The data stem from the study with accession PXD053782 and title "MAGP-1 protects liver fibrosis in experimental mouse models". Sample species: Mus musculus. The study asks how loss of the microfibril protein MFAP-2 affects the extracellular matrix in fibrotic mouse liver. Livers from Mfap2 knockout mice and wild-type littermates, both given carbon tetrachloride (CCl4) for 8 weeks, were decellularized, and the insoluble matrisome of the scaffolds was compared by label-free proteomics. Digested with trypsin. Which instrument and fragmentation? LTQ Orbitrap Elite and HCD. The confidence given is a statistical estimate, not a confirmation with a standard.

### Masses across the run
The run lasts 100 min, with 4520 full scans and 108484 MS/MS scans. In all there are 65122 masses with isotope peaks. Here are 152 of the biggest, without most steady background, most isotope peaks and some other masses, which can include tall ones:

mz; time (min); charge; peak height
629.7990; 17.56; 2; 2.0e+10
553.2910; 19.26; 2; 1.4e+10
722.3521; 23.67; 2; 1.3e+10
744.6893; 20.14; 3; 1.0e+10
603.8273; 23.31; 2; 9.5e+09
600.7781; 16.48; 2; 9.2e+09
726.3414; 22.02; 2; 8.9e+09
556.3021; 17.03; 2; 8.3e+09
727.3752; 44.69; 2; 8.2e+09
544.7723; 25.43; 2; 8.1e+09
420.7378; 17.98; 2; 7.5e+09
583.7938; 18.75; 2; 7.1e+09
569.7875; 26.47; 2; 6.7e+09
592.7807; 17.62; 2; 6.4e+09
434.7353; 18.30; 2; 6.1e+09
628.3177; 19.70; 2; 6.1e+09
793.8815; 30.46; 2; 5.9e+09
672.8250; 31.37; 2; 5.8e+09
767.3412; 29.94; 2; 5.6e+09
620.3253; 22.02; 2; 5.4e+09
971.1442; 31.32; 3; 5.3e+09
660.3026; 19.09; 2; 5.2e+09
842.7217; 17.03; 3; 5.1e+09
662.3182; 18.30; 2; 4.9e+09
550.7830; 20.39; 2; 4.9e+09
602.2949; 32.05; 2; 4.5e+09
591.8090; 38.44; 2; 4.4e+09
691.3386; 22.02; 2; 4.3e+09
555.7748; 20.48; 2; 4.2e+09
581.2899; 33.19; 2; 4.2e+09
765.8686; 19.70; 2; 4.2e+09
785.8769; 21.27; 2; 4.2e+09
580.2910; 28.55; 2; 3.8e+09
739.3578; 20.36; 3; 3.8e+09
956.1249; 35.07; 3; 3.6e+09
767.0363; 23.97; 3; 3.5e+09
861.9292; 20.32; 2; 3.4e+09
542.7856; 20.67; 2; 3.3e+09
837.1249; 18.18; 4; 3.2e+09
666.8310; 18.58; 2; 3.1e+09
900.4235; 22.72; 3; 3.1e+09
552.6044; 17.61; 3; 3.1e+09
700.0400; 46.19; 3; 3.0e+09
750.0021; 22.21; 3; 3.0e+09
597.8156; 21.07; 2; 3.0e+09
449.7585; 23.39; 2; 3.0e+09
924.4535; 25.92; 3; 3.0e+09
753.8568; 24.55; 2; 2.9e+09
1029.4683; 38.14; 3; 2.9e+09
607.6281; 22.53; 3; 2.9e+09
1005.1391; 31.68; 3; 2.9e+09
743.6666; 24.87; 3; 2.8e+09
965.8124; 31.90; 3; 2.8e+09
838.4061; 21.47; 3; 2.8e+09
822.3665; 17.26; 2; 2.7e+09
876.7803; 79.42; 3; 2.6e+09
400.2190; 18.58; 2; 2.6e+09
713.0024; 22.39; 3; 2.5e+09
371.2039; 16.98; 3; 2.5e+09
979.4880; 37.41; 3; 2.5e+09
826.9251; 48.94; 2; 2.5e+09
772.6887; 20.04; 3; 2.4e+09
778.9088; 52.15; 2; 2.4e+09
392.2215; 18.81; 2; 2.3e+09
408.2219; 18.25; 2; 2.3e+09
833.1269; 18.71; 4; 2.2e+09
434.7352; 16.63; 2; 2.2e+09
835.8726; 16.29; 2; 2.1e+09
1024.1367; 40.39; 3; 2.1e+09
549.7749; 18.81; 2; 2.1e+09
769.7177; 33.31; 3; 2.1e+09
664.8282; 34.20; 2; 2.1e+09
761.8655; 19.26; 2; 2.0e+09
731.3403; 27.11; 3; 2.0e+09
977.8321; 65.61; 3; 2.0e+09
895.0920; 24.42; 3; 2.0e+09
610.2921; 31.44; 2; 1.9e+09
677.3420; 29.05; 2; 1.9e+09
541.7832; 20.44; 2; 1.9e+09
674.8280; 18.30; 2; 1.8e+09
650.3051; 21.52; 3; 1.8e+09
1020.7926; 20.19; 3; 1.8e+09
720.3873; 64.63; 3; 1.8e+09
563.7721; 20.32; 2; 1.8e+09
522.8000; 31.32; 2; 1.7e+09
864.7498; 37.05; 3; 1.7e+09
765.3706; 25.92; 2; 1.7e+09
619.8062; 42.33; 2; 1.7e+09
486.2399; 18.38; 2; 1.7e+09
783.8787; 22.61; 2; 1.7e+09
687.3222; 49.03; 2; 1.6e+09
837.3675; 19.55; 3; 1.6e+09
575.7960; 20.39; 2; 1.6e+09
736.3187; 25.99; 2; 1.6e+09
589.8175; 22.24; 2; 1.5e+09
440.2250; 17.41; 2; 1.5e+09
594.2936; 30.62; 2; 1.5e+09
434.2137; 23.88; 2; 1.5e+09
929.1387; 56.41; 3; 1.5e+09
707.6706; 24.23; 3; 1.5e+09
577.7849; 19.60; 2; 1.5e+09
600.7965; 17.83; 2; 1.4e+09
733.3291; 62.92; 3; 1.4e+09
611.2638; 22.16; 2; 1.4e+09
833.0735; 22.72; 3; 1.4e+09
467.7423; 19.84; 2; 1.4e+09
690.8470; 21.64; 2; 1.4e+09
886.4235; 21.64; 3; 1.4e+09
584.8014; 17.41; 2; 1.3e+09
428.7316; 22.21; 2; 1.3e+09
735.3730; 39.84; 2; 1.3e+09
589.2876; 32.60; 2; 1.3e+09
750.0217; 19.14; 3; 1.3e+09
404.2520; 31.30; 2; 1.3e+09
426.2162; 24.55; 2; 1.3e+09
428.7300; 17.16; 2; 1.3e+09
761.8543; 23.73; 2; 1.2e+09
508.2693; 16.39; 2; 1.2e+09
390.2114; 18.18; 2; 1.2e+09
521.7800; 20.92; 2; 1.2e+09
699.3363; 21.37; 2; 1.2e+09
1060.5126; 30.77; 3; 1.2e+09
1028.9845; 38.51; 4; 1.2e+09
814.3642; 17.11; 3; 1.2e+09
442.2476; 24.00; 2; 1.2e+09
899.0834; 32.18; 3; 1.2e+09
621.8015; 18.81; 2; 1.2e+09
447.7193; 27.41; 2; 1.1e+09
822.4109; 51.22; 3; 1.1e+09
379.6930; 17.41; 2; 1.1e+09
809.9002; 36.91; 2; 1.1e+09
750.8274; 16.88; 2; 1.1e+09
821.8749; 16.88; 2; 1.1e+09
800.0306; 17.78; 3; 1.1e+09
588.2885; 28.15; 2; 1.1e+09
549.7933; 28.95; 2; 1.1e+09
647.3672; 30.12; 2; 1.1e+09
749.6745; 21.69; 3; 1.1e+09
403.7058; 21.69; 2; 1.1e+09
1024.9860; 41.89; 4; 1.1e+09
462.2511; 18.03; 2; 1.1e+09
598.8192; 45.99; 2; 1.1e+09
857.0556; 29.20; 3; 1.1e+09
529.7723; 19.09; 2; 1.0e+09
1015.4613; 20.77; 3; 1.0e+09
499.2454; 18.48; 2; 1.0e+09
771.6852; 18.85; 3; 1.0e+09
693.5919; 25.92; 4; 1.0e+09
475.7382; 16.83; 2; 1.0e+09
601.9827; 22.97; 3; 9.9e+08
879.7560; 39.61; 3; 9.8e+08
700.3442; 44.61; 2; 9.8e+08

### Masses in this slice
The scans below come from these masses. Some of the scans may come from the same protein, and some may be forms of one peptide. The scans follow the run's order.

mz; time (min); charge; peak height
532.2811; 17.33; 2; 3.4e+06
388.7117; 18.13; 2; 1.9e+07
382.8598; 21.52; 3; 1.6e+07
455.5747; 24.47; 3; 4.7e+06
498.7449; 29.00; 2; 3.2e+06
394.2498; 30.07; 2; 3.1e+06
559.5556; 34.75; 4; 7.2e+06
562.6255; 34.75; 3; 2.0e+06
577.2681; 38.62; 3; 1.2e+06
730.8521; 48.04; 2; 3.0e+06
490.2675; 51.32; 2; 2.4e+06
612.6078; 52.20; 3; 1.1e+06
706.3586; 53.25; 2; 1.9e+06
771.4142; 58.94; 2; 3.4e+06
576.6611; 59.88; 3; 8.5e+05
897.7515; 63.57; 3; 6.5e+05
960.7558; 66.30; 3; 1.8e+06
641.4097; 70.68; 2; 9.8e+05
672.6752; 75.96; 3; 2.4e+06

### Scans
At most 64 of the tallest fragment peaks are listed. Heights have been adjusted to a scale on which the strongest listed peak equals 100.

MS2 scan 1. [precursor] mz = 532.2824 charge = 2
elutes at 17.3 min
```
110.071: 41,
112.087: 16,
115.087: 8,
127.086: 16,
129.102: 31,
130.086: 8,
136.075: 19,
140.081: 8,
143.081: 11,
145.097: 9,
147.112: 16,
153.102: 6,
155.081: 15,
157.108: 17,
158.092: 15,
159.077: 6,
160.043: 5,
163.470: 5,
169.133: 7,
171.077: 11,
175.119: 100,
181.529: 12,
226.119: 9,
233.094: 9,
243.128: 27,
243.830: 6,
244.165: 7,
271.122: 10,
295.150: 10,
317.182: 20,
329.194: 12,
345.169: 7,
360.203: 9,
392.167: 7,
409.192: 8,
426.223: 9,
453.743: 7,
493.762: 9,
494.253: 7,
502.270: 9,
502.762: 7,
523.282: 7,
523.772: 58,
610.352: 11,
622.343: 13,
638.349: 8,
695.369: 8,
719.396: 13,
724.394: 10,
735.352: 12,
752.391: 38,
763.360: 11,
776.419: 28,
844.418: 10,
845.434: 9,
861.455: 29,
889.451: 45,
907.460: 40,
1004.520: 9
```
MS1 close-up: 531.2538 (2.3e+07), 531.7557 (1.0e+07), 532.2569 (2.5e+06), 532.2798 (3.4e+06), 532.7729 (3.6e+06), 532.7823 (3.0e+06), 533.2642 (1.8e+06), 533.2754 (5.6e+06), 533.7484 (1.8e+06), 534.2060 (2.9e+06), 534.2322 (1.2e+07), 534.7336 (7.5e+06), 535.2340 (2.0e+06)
Best hit: RMGPPVGGHR
ID confidence: firm
Other possibilities: none close
Identified fragments:
y_1 175.12
p-NH3++ 523.77
b_9 889.45
imm(H) 110.07
y_9 907.46
b_8 752.39
a_9 861.46
y_8 776.42
y_1-H2O 157.11
imm(R-NH3) 112.09
internal GP-CO 127.09
internal GP 155.08
y_1-NH3 158.09
y_7 719.40
y_6 622.34
a_6 610.35
y_2-NH3 295.15
b_2-NH3 271.12
a_8 724.39
y_7++ 360.20
y_4 426.22
b_7 695.37
b_6 638.35
y_4-NH3 409.19
b_3 345.17
p-H2O++ 523.28

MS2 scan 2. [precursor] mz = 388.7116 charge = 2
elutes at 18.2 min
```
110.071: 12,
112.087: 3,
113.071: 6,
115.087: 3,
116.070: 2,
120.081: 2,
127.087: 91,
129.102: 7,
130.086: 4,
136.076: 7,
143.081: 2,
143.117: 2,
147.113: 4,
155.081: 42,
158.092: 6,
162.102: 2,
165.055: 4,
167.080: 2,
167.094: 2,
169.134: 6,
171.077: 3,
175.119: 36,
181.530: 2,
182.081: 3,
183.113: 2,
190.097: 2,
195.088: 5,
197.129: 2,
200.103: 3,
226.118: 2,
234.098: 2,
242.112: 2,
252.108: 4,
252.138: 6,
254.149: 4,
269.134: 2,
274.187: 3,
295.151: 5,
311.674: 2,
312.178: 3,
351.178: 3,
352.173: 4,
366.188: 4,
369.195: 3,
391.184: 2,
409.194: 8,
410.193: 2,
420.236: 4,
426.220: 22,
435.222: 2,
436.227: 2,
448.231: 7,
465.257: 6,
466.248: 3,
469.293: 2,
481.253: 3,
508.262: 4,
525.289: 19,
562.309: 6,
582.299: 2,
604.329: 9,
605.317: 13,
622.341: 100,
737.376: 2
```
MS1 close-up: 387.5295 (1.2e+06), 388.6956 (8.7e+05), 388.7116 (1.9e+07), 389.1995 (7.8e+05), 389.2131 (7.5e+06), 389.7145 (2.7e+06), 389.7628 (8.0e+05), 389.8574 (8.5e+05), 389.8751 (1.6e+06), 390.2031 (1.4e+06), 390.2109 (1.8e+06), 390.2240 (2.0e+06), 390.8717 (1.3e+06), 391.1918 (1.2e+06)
Relative to scan 1, this peptide measures about 287.14 Da lighter. Shared peaks include that scan's y_1, y_4 and y_6.
Best hit: GPPVGGHR
ID confidence: firm
Other possibilities: none close
Identified fragments:
y_6 622.34
a_2 127.09
b_2 155.08
y_1 175.12
y_4 426.22
y_5 525.29
y_6-NH3 605.32
imm(H) 110.07
y_4-NH3 409.19
internal PVGGH 448.23
internal PV-CO 169.13
y_1-NH3 158.09
y_2-NH3 295.15
internal GH 195.09
internal GGH 252.11
y_3-NH3 352.17
internal PVG 254.15
y_5-NH3 508.26
internal VGGH 351.18
y_2 312.18
y_3 369.20
imm(R-NH3) 112.09
internal PV 197.13
internal GH-CO 167.09
y_6++ 311.67

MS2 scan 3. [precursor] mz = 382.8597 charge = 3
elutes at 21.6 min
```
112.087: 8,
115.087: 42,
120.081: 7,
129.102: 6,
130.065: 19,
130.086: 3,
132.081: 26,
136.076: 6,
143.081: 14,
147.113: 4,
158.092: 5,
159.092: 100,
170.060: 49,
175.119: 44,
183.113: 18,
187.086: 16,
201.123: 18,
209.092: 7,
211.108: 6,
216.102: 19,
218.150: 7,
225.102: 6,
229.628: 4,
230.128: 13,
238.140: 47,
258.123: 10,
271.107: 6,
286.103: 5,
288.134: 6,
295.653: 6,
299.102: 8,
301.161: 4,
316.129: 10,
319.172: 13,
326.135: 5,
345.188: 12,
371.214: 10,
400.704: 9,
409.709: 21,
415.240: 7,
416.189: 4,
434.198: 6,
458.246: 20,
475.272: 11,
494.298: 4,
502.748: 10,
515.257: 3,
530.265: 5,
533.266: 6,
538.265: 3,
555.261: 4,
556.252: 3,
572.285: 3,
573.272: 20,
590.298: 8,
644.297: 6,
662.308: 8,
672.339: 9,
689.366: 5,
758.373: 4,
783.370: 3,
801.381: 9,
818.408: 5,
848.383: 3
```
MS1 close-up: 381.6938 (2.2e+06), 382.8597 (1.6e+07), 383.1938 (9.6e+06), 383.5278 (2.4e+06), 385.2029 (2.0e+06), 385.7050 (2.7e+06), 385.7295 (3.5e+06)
Best hit: AAWEVDSGRR
ID confidence: firm
Other possibilities: none close
Identified fragments:
imm(W) 159.09
y_4++ 238.14
y_1 175.12
a_2 115.09
y_7++ 409.71
y_5-NH3 573.27
y_4-NH3 458.25
b_2 143.08
internal AW-CO 230.13
y_6++ 345.19
y_4 475.27
y_3-NH3 371.21
y_8++ 502.75
internal WE 316.13
internal AW 258.12
y_6-NH3 672.34
y_7-H2O++ 400.70
y_7-NH3 801.38
y_5 590.30
imm(R-NH3) 112.09
internal WE-CO 288.13
y_5++ 295.65
y_6 689.37
y_7 818.41
y_1-NH3 158.09
internal SGR 301.16
internal DSGR 416.19
y_4-NH3++ 229.63
y_5-H2O 572.29
y_9++ 538.27

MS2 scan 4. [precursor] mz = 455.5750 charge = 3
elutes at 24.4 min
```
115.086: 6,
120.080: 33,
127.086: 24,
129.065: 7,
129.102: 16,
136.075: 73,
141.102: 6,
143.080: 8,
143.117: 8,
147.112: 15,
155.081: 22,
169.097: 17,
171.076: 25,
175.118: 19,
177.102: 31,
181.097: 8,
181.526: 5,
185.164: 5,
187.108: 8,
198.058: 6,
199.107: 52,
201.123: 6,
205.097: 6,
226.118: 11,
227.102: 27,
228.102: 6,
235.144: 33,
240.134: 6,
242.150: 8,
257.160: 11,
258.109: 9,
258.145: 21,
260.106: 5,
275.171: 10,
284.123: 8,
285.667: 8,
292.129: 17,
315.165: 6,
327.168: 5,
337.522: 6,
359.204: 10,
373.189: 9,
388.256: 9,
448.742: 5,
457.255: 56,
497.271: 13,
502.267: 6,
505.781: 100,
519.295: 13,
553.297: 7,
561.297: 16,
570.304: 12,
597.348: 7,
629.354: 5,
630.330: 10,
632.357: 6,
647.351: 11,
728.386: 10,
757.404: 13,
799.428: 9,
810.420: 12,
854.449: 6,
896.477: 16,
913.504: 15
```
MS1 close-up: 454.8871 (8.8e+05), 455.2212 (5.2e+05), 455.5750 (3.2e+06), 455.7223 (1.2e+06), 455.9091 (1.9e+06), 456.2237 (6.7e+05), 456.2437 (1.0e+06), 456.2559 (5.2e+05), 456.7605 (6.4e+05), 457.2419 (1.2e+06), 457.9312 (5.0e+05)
Best hit: AGPEPPAMVRPSR
ID confidence: firm
Other possibilities: none close
Identified fragments:
y_9++ 505.78
y_8++ 457.26
y_1 175.12
y_8-NH3 896.48
y_10-H2O++ 561.30
y_8 913.50
y_9-NH3++ 497.27
y_10++ 570.30
b_3 226.12
y_3 359.20
y_6-NH3 728.39
y_7-NH3 799.43
internal GPE 284.12
y_5-NH3 597.35
b_2 129.07
y_8-NH3++ 448.74

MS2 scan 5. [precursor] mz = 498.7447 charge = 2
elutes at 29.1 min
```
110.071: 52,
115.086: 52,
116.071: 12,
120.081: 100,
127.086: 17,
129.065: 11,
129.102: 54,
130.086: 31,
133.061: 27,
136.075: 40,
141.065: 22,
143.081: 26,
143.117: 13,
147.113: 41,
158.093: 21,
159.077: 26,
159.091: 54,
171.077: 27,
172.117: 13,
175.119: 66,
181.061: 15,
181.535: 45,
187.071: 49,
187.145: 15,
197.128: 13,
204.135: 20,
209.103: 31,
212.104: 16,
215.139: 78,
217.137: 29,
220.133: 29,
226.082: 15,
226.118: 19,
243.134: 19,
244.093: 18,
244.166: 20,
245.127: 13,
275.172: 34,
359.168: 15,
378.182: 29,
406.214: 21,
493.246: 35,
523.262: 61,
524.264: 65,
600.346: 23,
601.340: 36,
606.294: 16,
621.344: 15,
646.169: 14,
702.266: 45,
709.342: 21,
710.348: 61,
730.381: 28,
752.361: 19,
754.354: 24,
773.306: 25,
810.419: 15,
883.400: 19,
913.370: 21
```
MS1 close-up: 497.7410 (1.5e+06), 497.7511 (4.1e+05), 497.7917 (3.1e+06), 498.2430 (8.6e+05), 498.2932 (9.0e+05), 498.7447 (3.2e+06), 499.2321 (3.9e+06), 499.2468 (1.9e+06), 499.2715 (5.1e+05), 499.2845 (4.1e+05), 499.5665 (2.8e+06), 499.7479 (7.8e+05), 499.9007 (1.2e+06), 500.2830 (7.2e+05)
Best hit: LENFSMAGK
ID confidence: firm
Other possibilities: none close
Identified fragments:
imm(F) 120.08
a_2 215.14
y_1-H2O 129.10
y_1 147.11
y_5 493.25
y_3 275.17
y_1-NH3 130.09
y_7 754.35
y_4 406.21
y_2 204.14
y_8 883.40
b_2 243.13

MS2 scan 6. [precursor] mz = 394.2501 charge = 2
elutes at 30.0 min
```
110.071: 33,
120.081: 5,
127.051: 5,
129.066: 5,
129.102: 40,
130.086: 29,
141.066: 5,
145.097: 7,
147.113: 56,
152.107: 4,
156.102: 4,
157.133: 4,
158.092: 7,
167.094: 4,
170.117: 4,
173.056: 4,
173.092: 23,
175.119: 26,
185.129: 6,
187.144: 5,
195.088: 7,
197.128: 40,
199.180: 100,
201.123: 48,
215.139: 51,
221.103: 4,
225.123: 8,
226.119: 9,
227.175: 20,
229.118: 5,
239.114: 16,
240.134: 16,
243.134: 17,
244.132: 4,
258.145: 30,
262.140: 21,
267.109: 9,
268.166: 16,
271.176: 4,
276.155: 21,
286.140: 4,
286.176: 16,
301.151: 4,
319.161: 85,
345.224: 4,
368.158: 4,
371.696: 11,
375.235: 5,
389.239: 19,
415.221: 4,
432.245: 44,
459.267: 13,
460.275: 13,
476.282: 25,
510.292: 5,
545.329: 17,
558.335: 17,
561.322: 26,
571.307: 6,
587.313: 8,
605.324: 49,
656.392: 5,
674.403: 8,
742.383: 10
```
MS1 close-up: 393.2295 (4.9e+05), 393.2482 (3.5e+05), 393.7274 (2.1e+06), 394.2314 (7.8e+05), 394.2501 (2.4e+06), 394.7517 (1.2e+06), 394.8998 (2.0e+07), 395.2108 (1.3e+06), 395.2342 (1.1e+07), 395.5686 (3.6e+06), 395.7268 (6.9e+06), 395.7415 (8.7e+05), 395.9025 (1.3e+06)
Best hit: LLTALEK
ID confidence: good
Other possibilities: none close
Identified fragments:
a_2 199.18
y_1 147.11
y_1-H2O 129.10
y_2-H2O 258.15
y_1-NH3 130.09
y_5 561.32
y_2 276.16
b_2 227.18
y_3 389.24
internal LTA-H2O 268.17
internal LTA 286.18
y_4 460.28
y_6 674.40
y_6-H2O 656.39
internal TALE 415.22

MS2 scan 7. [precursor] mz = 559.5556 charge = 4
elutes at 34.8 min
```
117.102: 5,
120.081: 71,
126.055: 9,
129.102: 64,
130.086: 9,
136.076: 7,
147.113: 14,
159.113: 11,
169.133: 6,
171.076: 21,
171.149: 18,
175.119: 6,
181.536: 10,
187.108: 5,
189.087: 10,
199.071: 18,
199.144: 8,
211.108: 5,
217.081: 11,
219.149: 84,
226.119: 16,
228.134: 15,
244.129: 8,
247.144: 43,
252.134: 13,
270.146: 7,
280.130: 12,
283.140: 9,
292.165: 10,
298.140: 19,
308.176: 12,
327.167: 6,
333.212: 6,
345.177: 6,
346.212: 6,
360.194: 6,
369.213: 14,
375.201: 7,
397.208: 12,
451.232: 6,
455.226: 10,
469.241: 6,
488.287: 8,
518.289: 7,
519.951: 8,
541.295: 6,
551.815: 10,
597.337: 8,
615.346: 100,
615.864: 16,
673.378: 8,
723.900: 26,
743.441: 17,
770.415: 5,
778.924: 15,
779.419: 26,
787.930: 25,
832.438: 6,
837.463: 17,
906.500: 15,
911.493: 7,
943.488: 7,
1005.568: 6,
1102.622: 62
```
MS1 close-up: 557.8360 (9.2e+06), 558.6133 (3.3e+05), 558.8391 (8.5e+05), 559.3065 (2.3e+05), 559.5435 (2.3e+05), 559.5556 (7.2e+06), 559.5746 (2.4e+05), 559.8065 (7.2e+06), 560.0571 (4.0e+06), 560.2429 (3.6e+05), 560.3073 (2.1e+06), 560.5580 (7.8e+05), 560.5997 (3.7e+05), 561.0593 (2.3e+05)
Best hit: ESVVFVQTDKPVYKPGQSVK
ID confidence: firm
Other possibilities: none close
Identified fragments:
y_6 615.35
internal VF-CO 219.15
imm(F) 120.08
y_1-H2O 129.10
y_10 1102.62
internal VF 247.14
y_13++ 723.90
y_14-NH3++ 779.42
y_14++ 787.93
b_3-H2O 298.14
internal VV-CO 171.15
b_2-H2O 199.07
y_15++ 837.46
y_7 743.44
y_11++ 615.86
internal VQ 228.13
y_8 906.50
y_14-H2O++ 778.92
y_1 147.11
b_4-H2O 397.21
y_6++ 308.18
internal SV-CO 159.11
b_2 217.08
y_10++ 551.82
internal YK 292.17
a_2 189.09
internal PGQ 283.14
y_1-NH3 130.09
internal KPVY 488.29
y_6-H2O 597.34
internal DK 244.13
internal VV 199.14
y_12++ 673.38
imm(Y) 136.08
internal FVQ 375.20
y_5 518.29
b_17-NH3++ 943.49
internal TDK-H2O 327.17
y_3 333.21
internal VVF 346.21
y_9 1005.57
internal PGQSV 469.24
internal TDK 345.18
internal PVY 360.19
internal SV 187.11

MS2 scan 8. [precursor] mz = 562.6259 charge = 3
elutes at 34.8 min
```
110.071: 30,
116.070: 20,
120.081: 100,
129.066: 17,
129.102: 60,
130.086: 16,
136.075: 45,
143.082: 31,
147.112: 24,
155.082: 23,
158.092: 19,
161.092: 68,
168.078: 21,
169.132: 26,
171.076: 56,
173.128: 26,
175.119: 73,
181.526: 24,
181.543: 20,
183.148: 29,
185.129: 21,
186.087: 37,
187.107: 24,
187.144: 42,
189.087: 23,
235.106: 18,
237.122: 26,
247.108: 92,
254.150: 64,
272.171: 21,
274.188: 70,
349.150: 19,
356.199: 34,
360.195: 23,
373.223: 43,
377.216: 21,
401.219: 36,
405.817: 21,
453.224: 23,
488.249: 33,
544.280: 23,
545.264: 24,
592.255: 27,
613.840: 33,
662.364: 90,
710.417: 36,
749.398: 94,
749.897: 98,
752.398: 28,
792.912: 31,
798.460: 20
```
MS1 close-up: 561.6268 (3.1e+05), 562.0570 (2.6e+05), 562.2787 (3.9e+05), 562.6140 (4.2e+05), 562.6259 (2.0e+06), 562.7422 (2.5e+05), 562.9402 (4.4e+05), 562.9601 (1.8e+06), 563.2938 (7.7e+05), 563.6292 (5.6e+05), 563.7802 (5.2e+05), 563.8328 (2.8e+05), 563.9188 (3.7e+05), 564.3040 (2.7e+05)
Best hit: TSSSPLSC[Carbamidomethyl]RPLPEVR
ID confidence: firm
Other possibilities: none close
Identified fragments:
y_13++ 13C 749.90
y_13++ 749.40
y_11++ 662.36
y_1 175.12
y_2 274.19
a_2 161.09
b_2-H2O 171.08
y_6 710.42
y_10++ 613.84
y_14++ 792.91
b_2 189.09
y_1-NH3 158.09

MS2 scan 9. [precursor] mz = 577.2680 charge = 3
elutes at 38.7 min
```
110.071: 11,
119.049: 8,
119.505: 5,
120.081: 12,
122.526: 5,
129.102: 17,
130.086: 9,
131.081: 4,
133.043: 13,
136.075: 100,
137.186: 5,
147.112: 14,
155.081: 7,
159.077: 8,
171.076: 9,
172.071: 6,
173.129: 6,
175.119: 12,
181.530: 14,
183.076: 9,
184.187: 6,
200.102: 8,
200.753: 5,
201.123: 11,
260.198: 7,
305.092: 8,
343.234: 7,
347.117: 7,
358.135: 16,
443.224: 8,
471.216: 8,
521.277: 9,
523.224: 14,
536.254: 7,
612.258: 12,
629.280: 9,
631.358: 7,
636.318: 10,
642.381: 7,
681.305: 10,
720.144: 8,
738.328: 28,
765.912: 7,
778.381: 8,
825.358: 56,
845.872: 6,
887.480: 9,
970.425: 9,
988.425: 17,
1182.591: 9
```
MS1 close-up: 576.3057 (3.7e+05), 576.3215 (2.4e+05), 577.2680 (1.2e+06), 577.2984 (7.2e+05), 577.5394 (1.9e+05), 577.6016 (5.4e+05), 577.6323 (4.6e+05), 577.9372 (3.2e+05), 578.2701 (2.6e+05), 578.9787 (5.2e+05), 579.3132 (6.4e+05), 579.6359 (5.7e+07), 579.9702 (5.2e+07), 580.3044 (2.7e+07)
Best hit: ASLNGADIYSGC[Carbamidomethyl]C[Carbamidomethyl]TLK
ID confidence: firm
Other possibilities: none close
Identified fragments:
imm(Y) 136.08
y_7 825.36
y_6 738.33
y_1-H2O 129.10
y_8 988.43
internal NGAD 358.14
y_1 147.11
imm(C(cam)) 133.04
b_7-NH3 612.26
internal SL 201.12
y_5 681.31
y_1-NH3 130.09
y_8-H2O 970.43
y_4 521.28
b_7 629.28
b_5 443.22
b_2 159.08
internal SGC[Carbamidomethyl] 305.09
y_2 260.20
y_3-H2O 343.23
internal SL-CO 173.13
internal NG 172.07
a_2 131.08

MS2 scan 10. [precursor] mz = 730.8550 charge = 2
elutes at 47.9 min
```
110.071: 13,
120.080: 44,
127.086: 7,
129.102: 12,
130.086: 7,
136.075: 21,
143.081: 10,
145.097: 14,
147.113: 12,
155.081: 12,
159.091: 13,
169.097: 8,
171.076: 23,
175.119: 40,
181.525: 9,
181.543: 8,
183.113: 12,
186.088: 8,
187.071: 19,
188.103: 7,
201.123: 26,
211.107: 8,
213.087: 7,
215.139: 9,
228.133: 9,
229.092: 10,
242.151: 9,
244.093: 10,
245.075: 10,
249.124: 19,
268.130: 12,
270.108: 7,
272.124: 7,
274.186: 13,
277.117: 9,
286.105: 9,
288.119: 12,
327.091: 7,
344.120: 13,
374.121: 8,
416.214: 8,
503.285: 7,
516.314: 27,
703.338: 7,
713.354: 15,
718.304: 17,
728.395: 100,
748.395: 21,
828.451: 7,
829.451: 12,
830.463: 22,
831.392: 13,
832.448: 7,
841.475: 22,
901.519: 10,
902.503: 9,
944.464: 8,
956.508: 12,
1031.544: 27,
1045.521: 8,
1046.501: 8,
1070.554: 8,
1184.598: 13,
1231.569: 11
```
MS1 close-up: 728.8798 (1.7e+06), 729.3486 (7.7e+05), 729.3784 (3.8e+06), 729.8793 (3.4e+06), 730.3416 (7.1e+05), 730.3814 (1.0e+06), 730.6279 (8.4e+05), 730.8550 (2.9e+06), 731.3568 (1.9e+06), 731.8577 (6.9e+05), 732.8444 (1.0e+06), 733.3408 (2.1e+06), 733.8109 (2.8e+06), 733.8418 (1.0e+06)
Best hit: FENNDIPDLEVR
ID confidence: firm
Other possibilities: none close
Identified fragments:
y_6 728.40
imm(F) 120.08
y_1 175.12
y_4 516.31
y_7 841.48
a_2 249.12
y_2 274.19
y_10 1184.60
internal NND 344.12
y_8 956.51
b_2 277.12
y_9 1070.55

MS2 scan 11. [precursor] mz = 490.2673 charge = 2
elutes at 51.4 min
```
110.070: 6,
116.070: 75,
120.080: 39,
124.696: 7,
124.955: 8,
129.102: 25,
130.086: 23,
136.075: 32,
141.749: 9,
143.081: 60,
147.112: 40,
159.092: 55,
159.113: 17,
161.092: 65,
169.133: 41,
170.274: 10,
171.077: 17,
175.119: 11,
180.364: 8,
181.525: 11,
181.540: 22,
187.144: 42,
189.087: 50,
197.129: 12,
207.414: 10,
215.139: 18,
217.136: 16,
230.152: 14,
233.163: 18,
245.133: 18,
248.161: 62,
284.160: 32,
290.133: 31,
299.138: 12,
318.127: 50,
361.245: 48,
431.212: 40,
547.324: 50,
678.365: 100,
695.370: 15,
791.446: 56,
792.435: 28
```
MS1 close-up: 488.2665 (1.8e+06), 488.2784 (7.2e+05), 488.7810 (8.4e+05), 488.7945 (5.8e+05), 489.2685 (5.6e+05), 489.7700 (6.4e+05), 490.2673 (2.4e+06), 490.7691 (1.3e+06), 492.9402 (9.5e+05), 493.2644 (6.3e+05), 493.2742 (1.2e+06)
Best hit: STIMWLTK
ID confidence: firm
Other possibilities: none close
Identified fragments:
y_5 678.37
a_2 161.09
y_2 248.16
y_6 791.45
imm(W) 159.09
y_4 547.32
internal MW 318.13
b_2 189.09
y_3 361.25
internal TI-CO 187.14
internal IMW 431.21
y_1 147.11
b_3-H2O 284.16
internal MW-CO 290.13
y_1-H2O 129.10
y_1-NH3 130.09
internal IM 245.13
internal TI 215.14
b_2-H2O 171.08
internal IM-CO 217.14
y_2-H2O 230.15
internal TI-H2O 197.13

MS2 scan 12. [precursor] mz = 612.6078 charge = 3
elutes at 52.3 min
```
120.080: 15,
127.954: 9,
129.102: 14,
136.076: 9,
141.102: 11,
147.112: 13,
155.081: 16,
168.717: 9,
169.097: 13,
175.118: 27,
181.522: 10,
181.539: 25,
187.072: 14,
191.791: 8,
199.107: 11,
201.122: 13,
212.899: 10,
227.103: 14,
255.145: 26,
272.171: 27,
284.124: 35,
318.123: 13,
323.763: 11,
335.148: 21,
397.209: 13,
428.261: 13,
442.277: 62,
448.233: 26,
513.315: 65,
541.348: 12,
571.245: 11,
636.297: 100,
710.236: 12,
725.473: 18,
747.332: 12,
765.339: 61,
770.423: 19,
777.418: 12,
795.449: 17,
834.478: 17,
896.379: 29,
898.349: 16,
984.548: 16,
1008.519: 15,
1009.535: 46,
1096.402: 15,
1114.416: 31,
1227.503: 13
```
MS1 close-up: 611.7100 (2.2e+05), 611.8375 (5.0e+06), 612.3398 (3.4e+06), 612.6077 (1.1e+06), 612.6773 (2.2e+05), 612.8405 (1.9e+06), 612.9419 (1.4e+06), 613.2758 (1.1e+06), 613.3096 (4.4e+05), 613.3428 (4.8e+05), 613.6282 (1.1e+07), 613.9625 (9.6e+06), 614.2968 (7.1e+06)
Best hit: GPELSAQEQMEGMLC[Carbamidomethyl]R
ID confidence: firm
Other possibilities: none close
Identified fragments:
y_5 636.30
y_6 765.34
b_3 284.12
y_7 896.38
y_1 175.12
y_3 448.23
y_2 335.15
b_2 155.08
b_4 397.21
y_2-NH3 318.12
y_6-H2O 747.33

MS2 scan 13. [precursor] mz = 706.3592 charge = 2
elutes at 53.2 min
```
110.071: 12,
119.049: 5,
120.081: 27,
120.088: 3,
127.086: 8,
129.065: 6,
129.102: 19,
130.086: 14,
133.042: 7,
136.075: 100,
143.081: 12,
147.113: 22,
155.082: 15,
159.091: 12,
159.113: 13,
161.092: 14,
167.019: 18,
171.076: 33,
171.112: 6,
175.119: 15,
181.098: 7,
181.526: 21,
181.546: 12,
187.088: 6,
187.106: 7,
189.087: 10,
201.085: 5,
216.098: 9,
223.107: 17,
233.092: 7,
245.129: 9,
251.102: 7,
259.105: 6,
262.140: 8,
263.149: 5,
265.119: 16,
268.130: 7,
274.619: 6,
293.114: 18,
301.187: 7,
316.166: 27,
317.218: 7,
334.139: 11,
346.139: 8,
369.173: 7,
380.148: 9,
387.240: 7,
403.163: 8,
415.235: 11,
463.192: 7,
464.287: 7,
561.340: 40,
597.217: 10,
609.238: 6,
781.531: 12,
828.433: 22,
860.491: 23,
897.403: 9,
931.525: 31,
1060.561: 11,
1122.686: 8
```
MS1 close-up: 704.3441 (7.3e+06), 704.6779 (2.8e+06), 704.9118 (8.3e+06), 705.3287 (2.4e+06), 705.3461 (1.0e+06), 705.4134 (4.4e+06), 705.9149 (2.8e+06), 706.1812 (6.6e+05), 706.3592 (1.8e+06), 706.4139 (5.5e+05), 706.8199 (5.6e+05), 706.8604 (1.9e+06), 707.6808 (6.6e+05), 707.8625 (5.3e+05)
Best hit: TSYEAGELPFAVK
ID confidence: firm
Other possibilities: none close
Identified fragments:
imm(Y) 136.08
y_5 561.34
b_2-H2O 171.08
y_9 931.53
internal PFA 316.17
imm(F) 120.08
y_8 860.49
y_1 147.11
y_1-H2O 129.10
internal YE 293.11
internal SY-CO 223.11
internal YE-CO 265.12
y_1-NH3 130.09
a_2 161.09
internal PFAV 415.24
y_10 1060.56
b_3-H2O 334.14
b_2 189.09
internal PF 245.13
internal SYE 380.15
internal SY 251.10
internal SY-H2O 233.09
y_3 317.22
y_4 464.29
internal AG 129.07
internal AV 171.11
internal EA 201.09

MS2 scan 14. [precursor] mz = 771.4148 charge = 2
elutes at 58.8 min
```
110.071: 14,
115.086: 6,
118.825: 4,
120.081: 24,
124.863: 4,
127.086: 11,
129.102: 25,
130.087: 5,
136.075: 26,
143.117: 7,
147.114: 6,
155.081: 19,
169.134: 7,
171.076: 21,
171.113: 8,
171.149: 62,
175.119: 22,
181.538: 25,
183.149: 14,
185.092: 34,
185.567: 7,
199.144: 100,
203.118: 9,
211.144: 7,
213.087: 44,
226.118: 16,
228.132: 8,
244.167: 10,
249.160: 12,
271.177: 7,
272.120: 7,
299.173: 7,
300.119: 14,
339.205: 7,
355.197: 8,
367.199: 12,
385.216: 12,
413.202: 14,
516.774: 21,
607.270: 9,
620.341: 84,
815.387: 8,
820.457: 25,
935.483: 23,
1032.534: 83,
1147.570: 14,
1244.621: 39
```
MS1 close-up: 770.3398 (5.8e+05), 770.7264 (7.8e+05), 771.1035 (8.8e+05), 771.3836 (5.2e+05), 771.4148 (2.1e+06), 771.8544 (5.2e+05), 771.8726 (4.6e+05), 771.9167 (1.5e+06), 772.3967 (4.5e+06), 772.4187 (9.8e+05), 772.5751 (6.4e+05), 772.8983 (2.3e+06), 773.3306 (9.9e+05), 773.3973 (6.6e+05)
Best hit: VVVPDPDSLPSFAAK
ID confidence: firm
Other possibilities: none close
Identified fragments:
b_2 199.14
y_6 620.34
y_10 1032.53
a_2 171.15
internal PD 213.09
y_12 1244.62
internal PS 185.09
y_8 820.46
y_1-H2O 129.10
imm(F) 120.08
y_9 935.48
y_10++ 516.77
internal PDS 300.12
internal LP-CO 183.15
y_11 1147.57
internal PDSL 413.20
y_3-H2O 271.18
internal LP 211.14
y_1 147.11
y_1-NH3 130.09

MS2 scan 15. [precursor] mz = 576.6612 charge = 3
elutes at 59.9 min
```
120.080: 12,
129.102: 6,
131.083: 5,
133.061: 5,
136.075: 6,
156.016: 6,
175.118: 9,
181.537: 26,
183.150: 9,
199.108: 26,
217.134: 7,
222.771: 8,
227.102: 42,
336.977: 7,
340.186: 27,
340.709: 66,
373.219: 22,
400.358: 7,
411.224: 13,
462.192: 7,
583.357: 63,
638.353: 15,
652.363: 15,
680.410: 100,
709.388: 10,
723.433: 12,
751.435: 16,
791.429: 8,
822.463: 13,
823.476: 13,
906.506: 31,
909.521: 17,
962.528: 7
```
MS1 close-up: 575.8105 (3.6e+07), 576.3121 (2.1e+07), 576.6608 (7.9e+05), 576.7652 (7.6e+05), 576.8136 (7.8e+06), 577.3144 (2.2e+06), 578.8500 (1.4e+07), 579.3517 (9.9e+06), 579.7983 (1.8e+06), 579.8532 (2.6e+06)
Best hit: LPELAAGVAPEPPLPTR
ID confidence: firm
Other possibilities: none close
Identified fragments:
y_6 680.41
y_6++ 340.71
y_5 583.36
internal PE 227.10
y_8 906.51
b_3 340.19
internal PT 199.11
y_3 373.22
b_8 751.44
b_7 652.36
y_13++ 638.35
internal PELA 411.22
b_9 822.46
a_2 183.15
y_1 175.12
y_7-H2O 791.43

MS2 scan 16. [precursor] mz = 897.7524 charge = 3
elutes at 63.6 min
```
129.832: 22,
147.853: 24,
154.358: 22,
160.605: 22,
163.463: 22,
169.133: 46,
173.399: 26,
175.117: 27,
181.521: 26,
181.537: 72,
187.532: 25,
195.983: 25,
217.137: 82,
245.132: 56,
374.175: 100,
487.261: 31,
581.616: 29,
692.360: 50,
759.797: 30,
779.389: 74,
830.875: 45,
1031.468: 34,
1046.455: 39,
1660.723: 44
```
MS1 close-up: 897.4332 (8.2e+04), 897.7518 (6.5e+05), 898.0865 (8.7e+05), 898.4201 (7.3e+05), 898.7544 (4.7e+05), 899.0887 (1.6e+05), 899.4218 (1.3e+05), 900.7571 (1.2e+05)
Best hit: LMELLNETSPSSQETHDSPFC[Carbamidomethyl]LR
ID confidence: good
Other possibilities: none close
Identified fragments:
b_3 374.18
a_2 217.14
y_6 779.39
b_2 245.13
y_5 692.36
y_14++ 830.88
y_14 1660.72
y_18++ 1046.46
y_8 1031.47
b_4 487.26
y_1 175.12

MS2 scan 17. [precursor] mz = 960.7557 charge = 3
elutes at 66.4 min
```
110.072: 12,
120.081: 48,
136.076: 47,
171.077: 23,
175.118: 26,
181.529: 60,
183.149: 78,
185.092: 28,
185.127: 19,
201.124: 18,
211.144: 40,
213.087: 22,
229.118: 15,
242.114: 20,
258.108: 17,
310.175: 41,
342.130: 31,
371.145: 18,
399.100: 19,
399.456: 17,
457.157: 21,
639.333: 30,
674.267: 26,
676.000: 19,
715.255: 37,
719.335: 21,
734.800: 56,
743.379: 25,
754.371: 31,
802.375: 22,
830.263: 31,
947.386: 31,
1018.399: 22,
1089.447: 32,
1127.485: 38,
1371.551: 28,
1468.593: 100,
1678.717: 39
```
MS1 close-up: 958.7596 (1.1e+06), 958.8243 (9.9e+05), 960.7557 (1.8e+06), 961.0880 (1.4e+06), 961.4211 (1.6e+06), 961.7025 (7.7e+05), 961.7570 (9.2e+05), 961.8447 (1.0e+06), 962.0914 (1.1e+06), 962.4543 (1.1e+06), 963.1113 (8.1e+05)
Best hit: EMVEEDVDAALPLPDEDEEDLSEYK
ID confidence: good
Other possibilities: none close
Identified fragments:
y_12 1468.59
internal LP-CO 183.15
y_12++ 734.80
imm(Y) 136.08
y_2 310.18
internal LP 211.14
y_14 1678.72
y_9 1127.49
b_6-H2O 715.26
b_10 1089.45
y_6 754.37
internal PDE 342.13
y_5 639.33
y_11 1371.55
internal PD-CO 185.09
internal PD 213.09
b_9 1018.40
internal PDED 457.16
internal AL 185.13
internal LS 201.12
internal DAA 258.11
internal VE 229.12

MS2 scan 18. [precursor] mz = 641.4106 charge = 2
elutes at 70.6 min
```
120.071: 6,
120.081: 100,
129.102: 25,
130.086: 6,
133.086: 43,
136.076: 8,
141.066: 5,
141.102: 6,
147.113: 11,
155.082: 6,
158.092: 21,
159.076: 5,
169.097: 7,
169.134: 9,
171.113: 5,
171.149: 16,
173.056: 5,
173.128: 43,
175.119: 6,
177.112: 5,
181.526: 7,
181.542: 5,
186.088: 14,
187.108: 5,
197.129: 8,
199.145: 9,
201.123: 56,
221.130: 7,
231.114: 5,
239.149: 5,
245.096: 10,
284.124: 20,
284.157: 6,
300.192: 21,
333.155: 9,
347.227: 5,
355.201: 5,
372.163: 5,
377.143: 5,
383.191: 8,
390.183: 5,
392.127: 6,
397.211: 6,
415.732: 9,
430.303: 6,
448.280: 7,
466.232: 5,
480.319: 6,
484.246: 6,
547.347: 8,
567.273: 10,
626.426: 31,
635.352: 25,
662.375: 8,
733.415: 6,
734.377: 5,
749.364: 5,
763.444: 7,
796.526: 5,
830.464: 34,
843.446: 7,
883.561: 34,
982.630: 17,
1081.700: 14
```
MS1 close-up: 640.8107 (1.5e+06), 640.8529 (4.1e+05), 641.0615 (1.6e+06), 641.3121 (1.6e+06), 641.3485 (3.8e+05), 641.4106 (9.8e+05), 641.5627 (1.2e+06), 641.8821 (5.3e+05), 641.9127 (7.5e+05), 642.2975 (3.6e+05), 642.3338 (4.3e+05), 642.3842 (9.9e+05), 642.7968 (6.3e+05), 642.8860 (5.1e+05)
Best hit: TVVVSGLPVGLLK
ID confidence: firm
Other possibilities: none close
Identified fragments:
b_2 201.12
a_2 173.13
y_9 883.56
y_6 626.43
y_1-H2O 129.10
b_3 300.19
y_10 982.63
y_11 1081.70
y_1 147.11
y_1-NH3 130.09
y_4 430.30
internal PVGLL 480.32
internal SGLP 355.20
y_8 796.53

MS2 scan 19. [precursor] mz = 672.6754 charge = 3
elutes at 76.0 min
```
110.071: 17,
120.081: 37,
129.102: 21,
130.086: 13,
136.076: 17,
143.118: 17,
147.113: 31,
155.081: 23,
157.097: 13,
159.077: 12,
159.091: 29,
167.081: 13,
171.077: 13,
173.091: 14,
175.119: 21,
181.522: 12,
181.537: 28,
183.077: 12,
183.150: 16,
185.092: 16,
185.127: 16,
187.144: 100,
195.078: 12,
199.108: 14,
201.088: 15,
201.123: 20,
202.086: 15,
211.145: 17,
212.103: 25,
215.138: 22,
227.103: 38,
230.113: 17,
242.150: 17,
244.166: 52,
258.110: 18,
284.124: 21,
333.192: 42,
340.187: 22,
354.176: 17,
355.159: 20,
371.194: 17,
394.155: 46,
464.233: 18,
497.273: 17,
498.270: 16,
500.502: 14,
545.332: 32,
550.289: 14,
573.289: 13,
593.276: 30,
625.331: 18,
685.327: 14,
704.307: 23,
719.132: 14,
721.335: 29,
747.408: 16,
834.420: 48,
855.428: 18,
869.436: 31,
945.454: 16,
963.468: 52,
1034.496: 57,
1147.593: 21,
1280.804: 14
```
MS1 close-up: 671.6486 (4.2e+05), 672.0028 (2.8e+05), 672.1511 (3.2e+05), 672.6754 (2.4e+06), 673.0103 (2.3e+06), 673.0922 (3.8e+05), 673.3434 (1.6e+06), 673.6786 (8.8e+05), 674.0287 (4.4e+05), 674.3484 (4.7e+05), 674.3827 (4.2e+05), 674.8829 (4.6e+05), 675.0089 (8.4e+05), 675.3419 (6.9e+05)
Best hit: TLGTAAAGPELAELQEMWK
ID confidence: firm
Other possibilities: none close
Identified fragments:
a_2 187.14
y_8 1034.50
a_3 244.17
y_7 963.47
y_6 834.42
y_2 333.19
internal PE 227.10
b_10 869.44
y_1 147.11
y_4 593.28
imm(W) 159.09
y_5 721.34
internal GTA-H2O 212.10
internal GP 155.08
y_5-NH3 704.31
b_2 215.14
internal PEL 340.19
y_9 1147.59
y_1-H2O 129.10
internal GPE 284.12
internal AGPE 355.16
internal QE 258.11
b_8-H2O 625.33
y_3 464.23
b_6-H2O 497.27
internal ELQ 371.19
internal LQ 242.15
internal GTA 230.11
internal LA 185.13
y_7-H2O 945.45
internal AE 201.09
internal TA 173.09
internal PE-CO 199.11
y_1-NH3 130.09
internal AE-H2O 183.08
internal GT 159.08

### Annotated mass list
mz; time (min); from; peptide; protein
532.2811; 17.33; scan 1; RMGPPVGGHR; Hnrnpl
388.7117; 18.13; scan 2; GPPVGGHR; Hnrnpl
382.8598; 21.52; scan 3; AAWEVDSGRR; Acadm
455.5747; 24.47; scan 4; AGPEPPAMVRPSR; Rasip1
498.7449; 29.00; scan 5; LENFSMAGK; Ston1
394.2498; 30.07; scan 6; LLTALEK; Ifit1 (or a close relative)
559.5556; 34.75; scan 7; ESVVFVQTDKPVYKPGQSVK; Mug1 (or a close relative)
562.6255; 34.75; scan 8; TSSSPLSC[Carbamidomethyl]RPLPEVR; Sh3pxd2b
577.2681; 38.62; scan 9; ASLNGADIYSGC[Carbamidomethyl]C[Carbamidomethyl]TLK; Hnrnpl
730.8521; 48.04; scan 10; FENNDIPDLEVR; Ifit1
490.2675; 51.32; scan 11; STIMWLTK; Mug1 (or a close relative)
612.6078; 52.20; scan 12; GPELSAQEQMEGMLC[Carbamidomethyl]R; Sptbn2
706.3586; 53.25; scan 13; TSYEAGELPFAVK; Ston1
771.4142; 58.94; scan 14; VVVPDPDSLPSFAAK; Acsl5
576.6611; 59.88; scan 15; LPELAAGVAPEPPLPTR; Rasip1
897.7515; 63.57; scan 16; LMELLNETSPSSQETHDSPFC[Carbamidomethyl]LR; Deptor
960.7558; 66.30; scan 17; EMVEEDVDAALPLPDEDEEDLSEYK; Myo7a
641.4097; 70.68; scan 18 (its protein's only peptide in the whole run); TVVVSGLPVGLLK; Rbm43 (rests on one peptide)
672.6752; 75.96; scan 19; TLGTAAAGPELAELQEMWK; Sptbn2

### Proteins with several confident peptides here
- Scans 1, 2 and 9: 3 peptides of Heterogeneous nuclear ribonucleoprotein L (Hnrnpl, Q8R081). These scans cover residues 246-261 and 341-350 of its 586 residues.
- Scans 4 and 15: 2 peptides of Ras-interacting protein 1 (Rasip1, Q3U0S6). These scans cover residues 121-137 and 436-448 of its 961 residues.
- Scans 5 and 13: 2 peptides of Stonin-1 (Ston1, Q8CDJ8). These scans cover residues 329-337 and 514-526 of its 730 residues.
- Scans 6 and 10: 2 peptides of Antiviral innate immune response effector IFIT1 (Ifit1, Q64282). These scans cover residues 27-38 and 407-413 of its 463 residues. 1 of the peptides could also come from a close relative.
- Scans 7 and 11: 2 peptides of Murinoglobulin-1 (Mug1, P28665). These scans cover residues 126-145 and 1235-1242 of its 1476 residues. Each could also come from a close relative.
- Scans 12 and 19: 2 peptides of Spectrin beta chain (Sptbn2, Q68FG2). These scans cover residues 1553-1571 and 2212-2227 of its 2388 residues.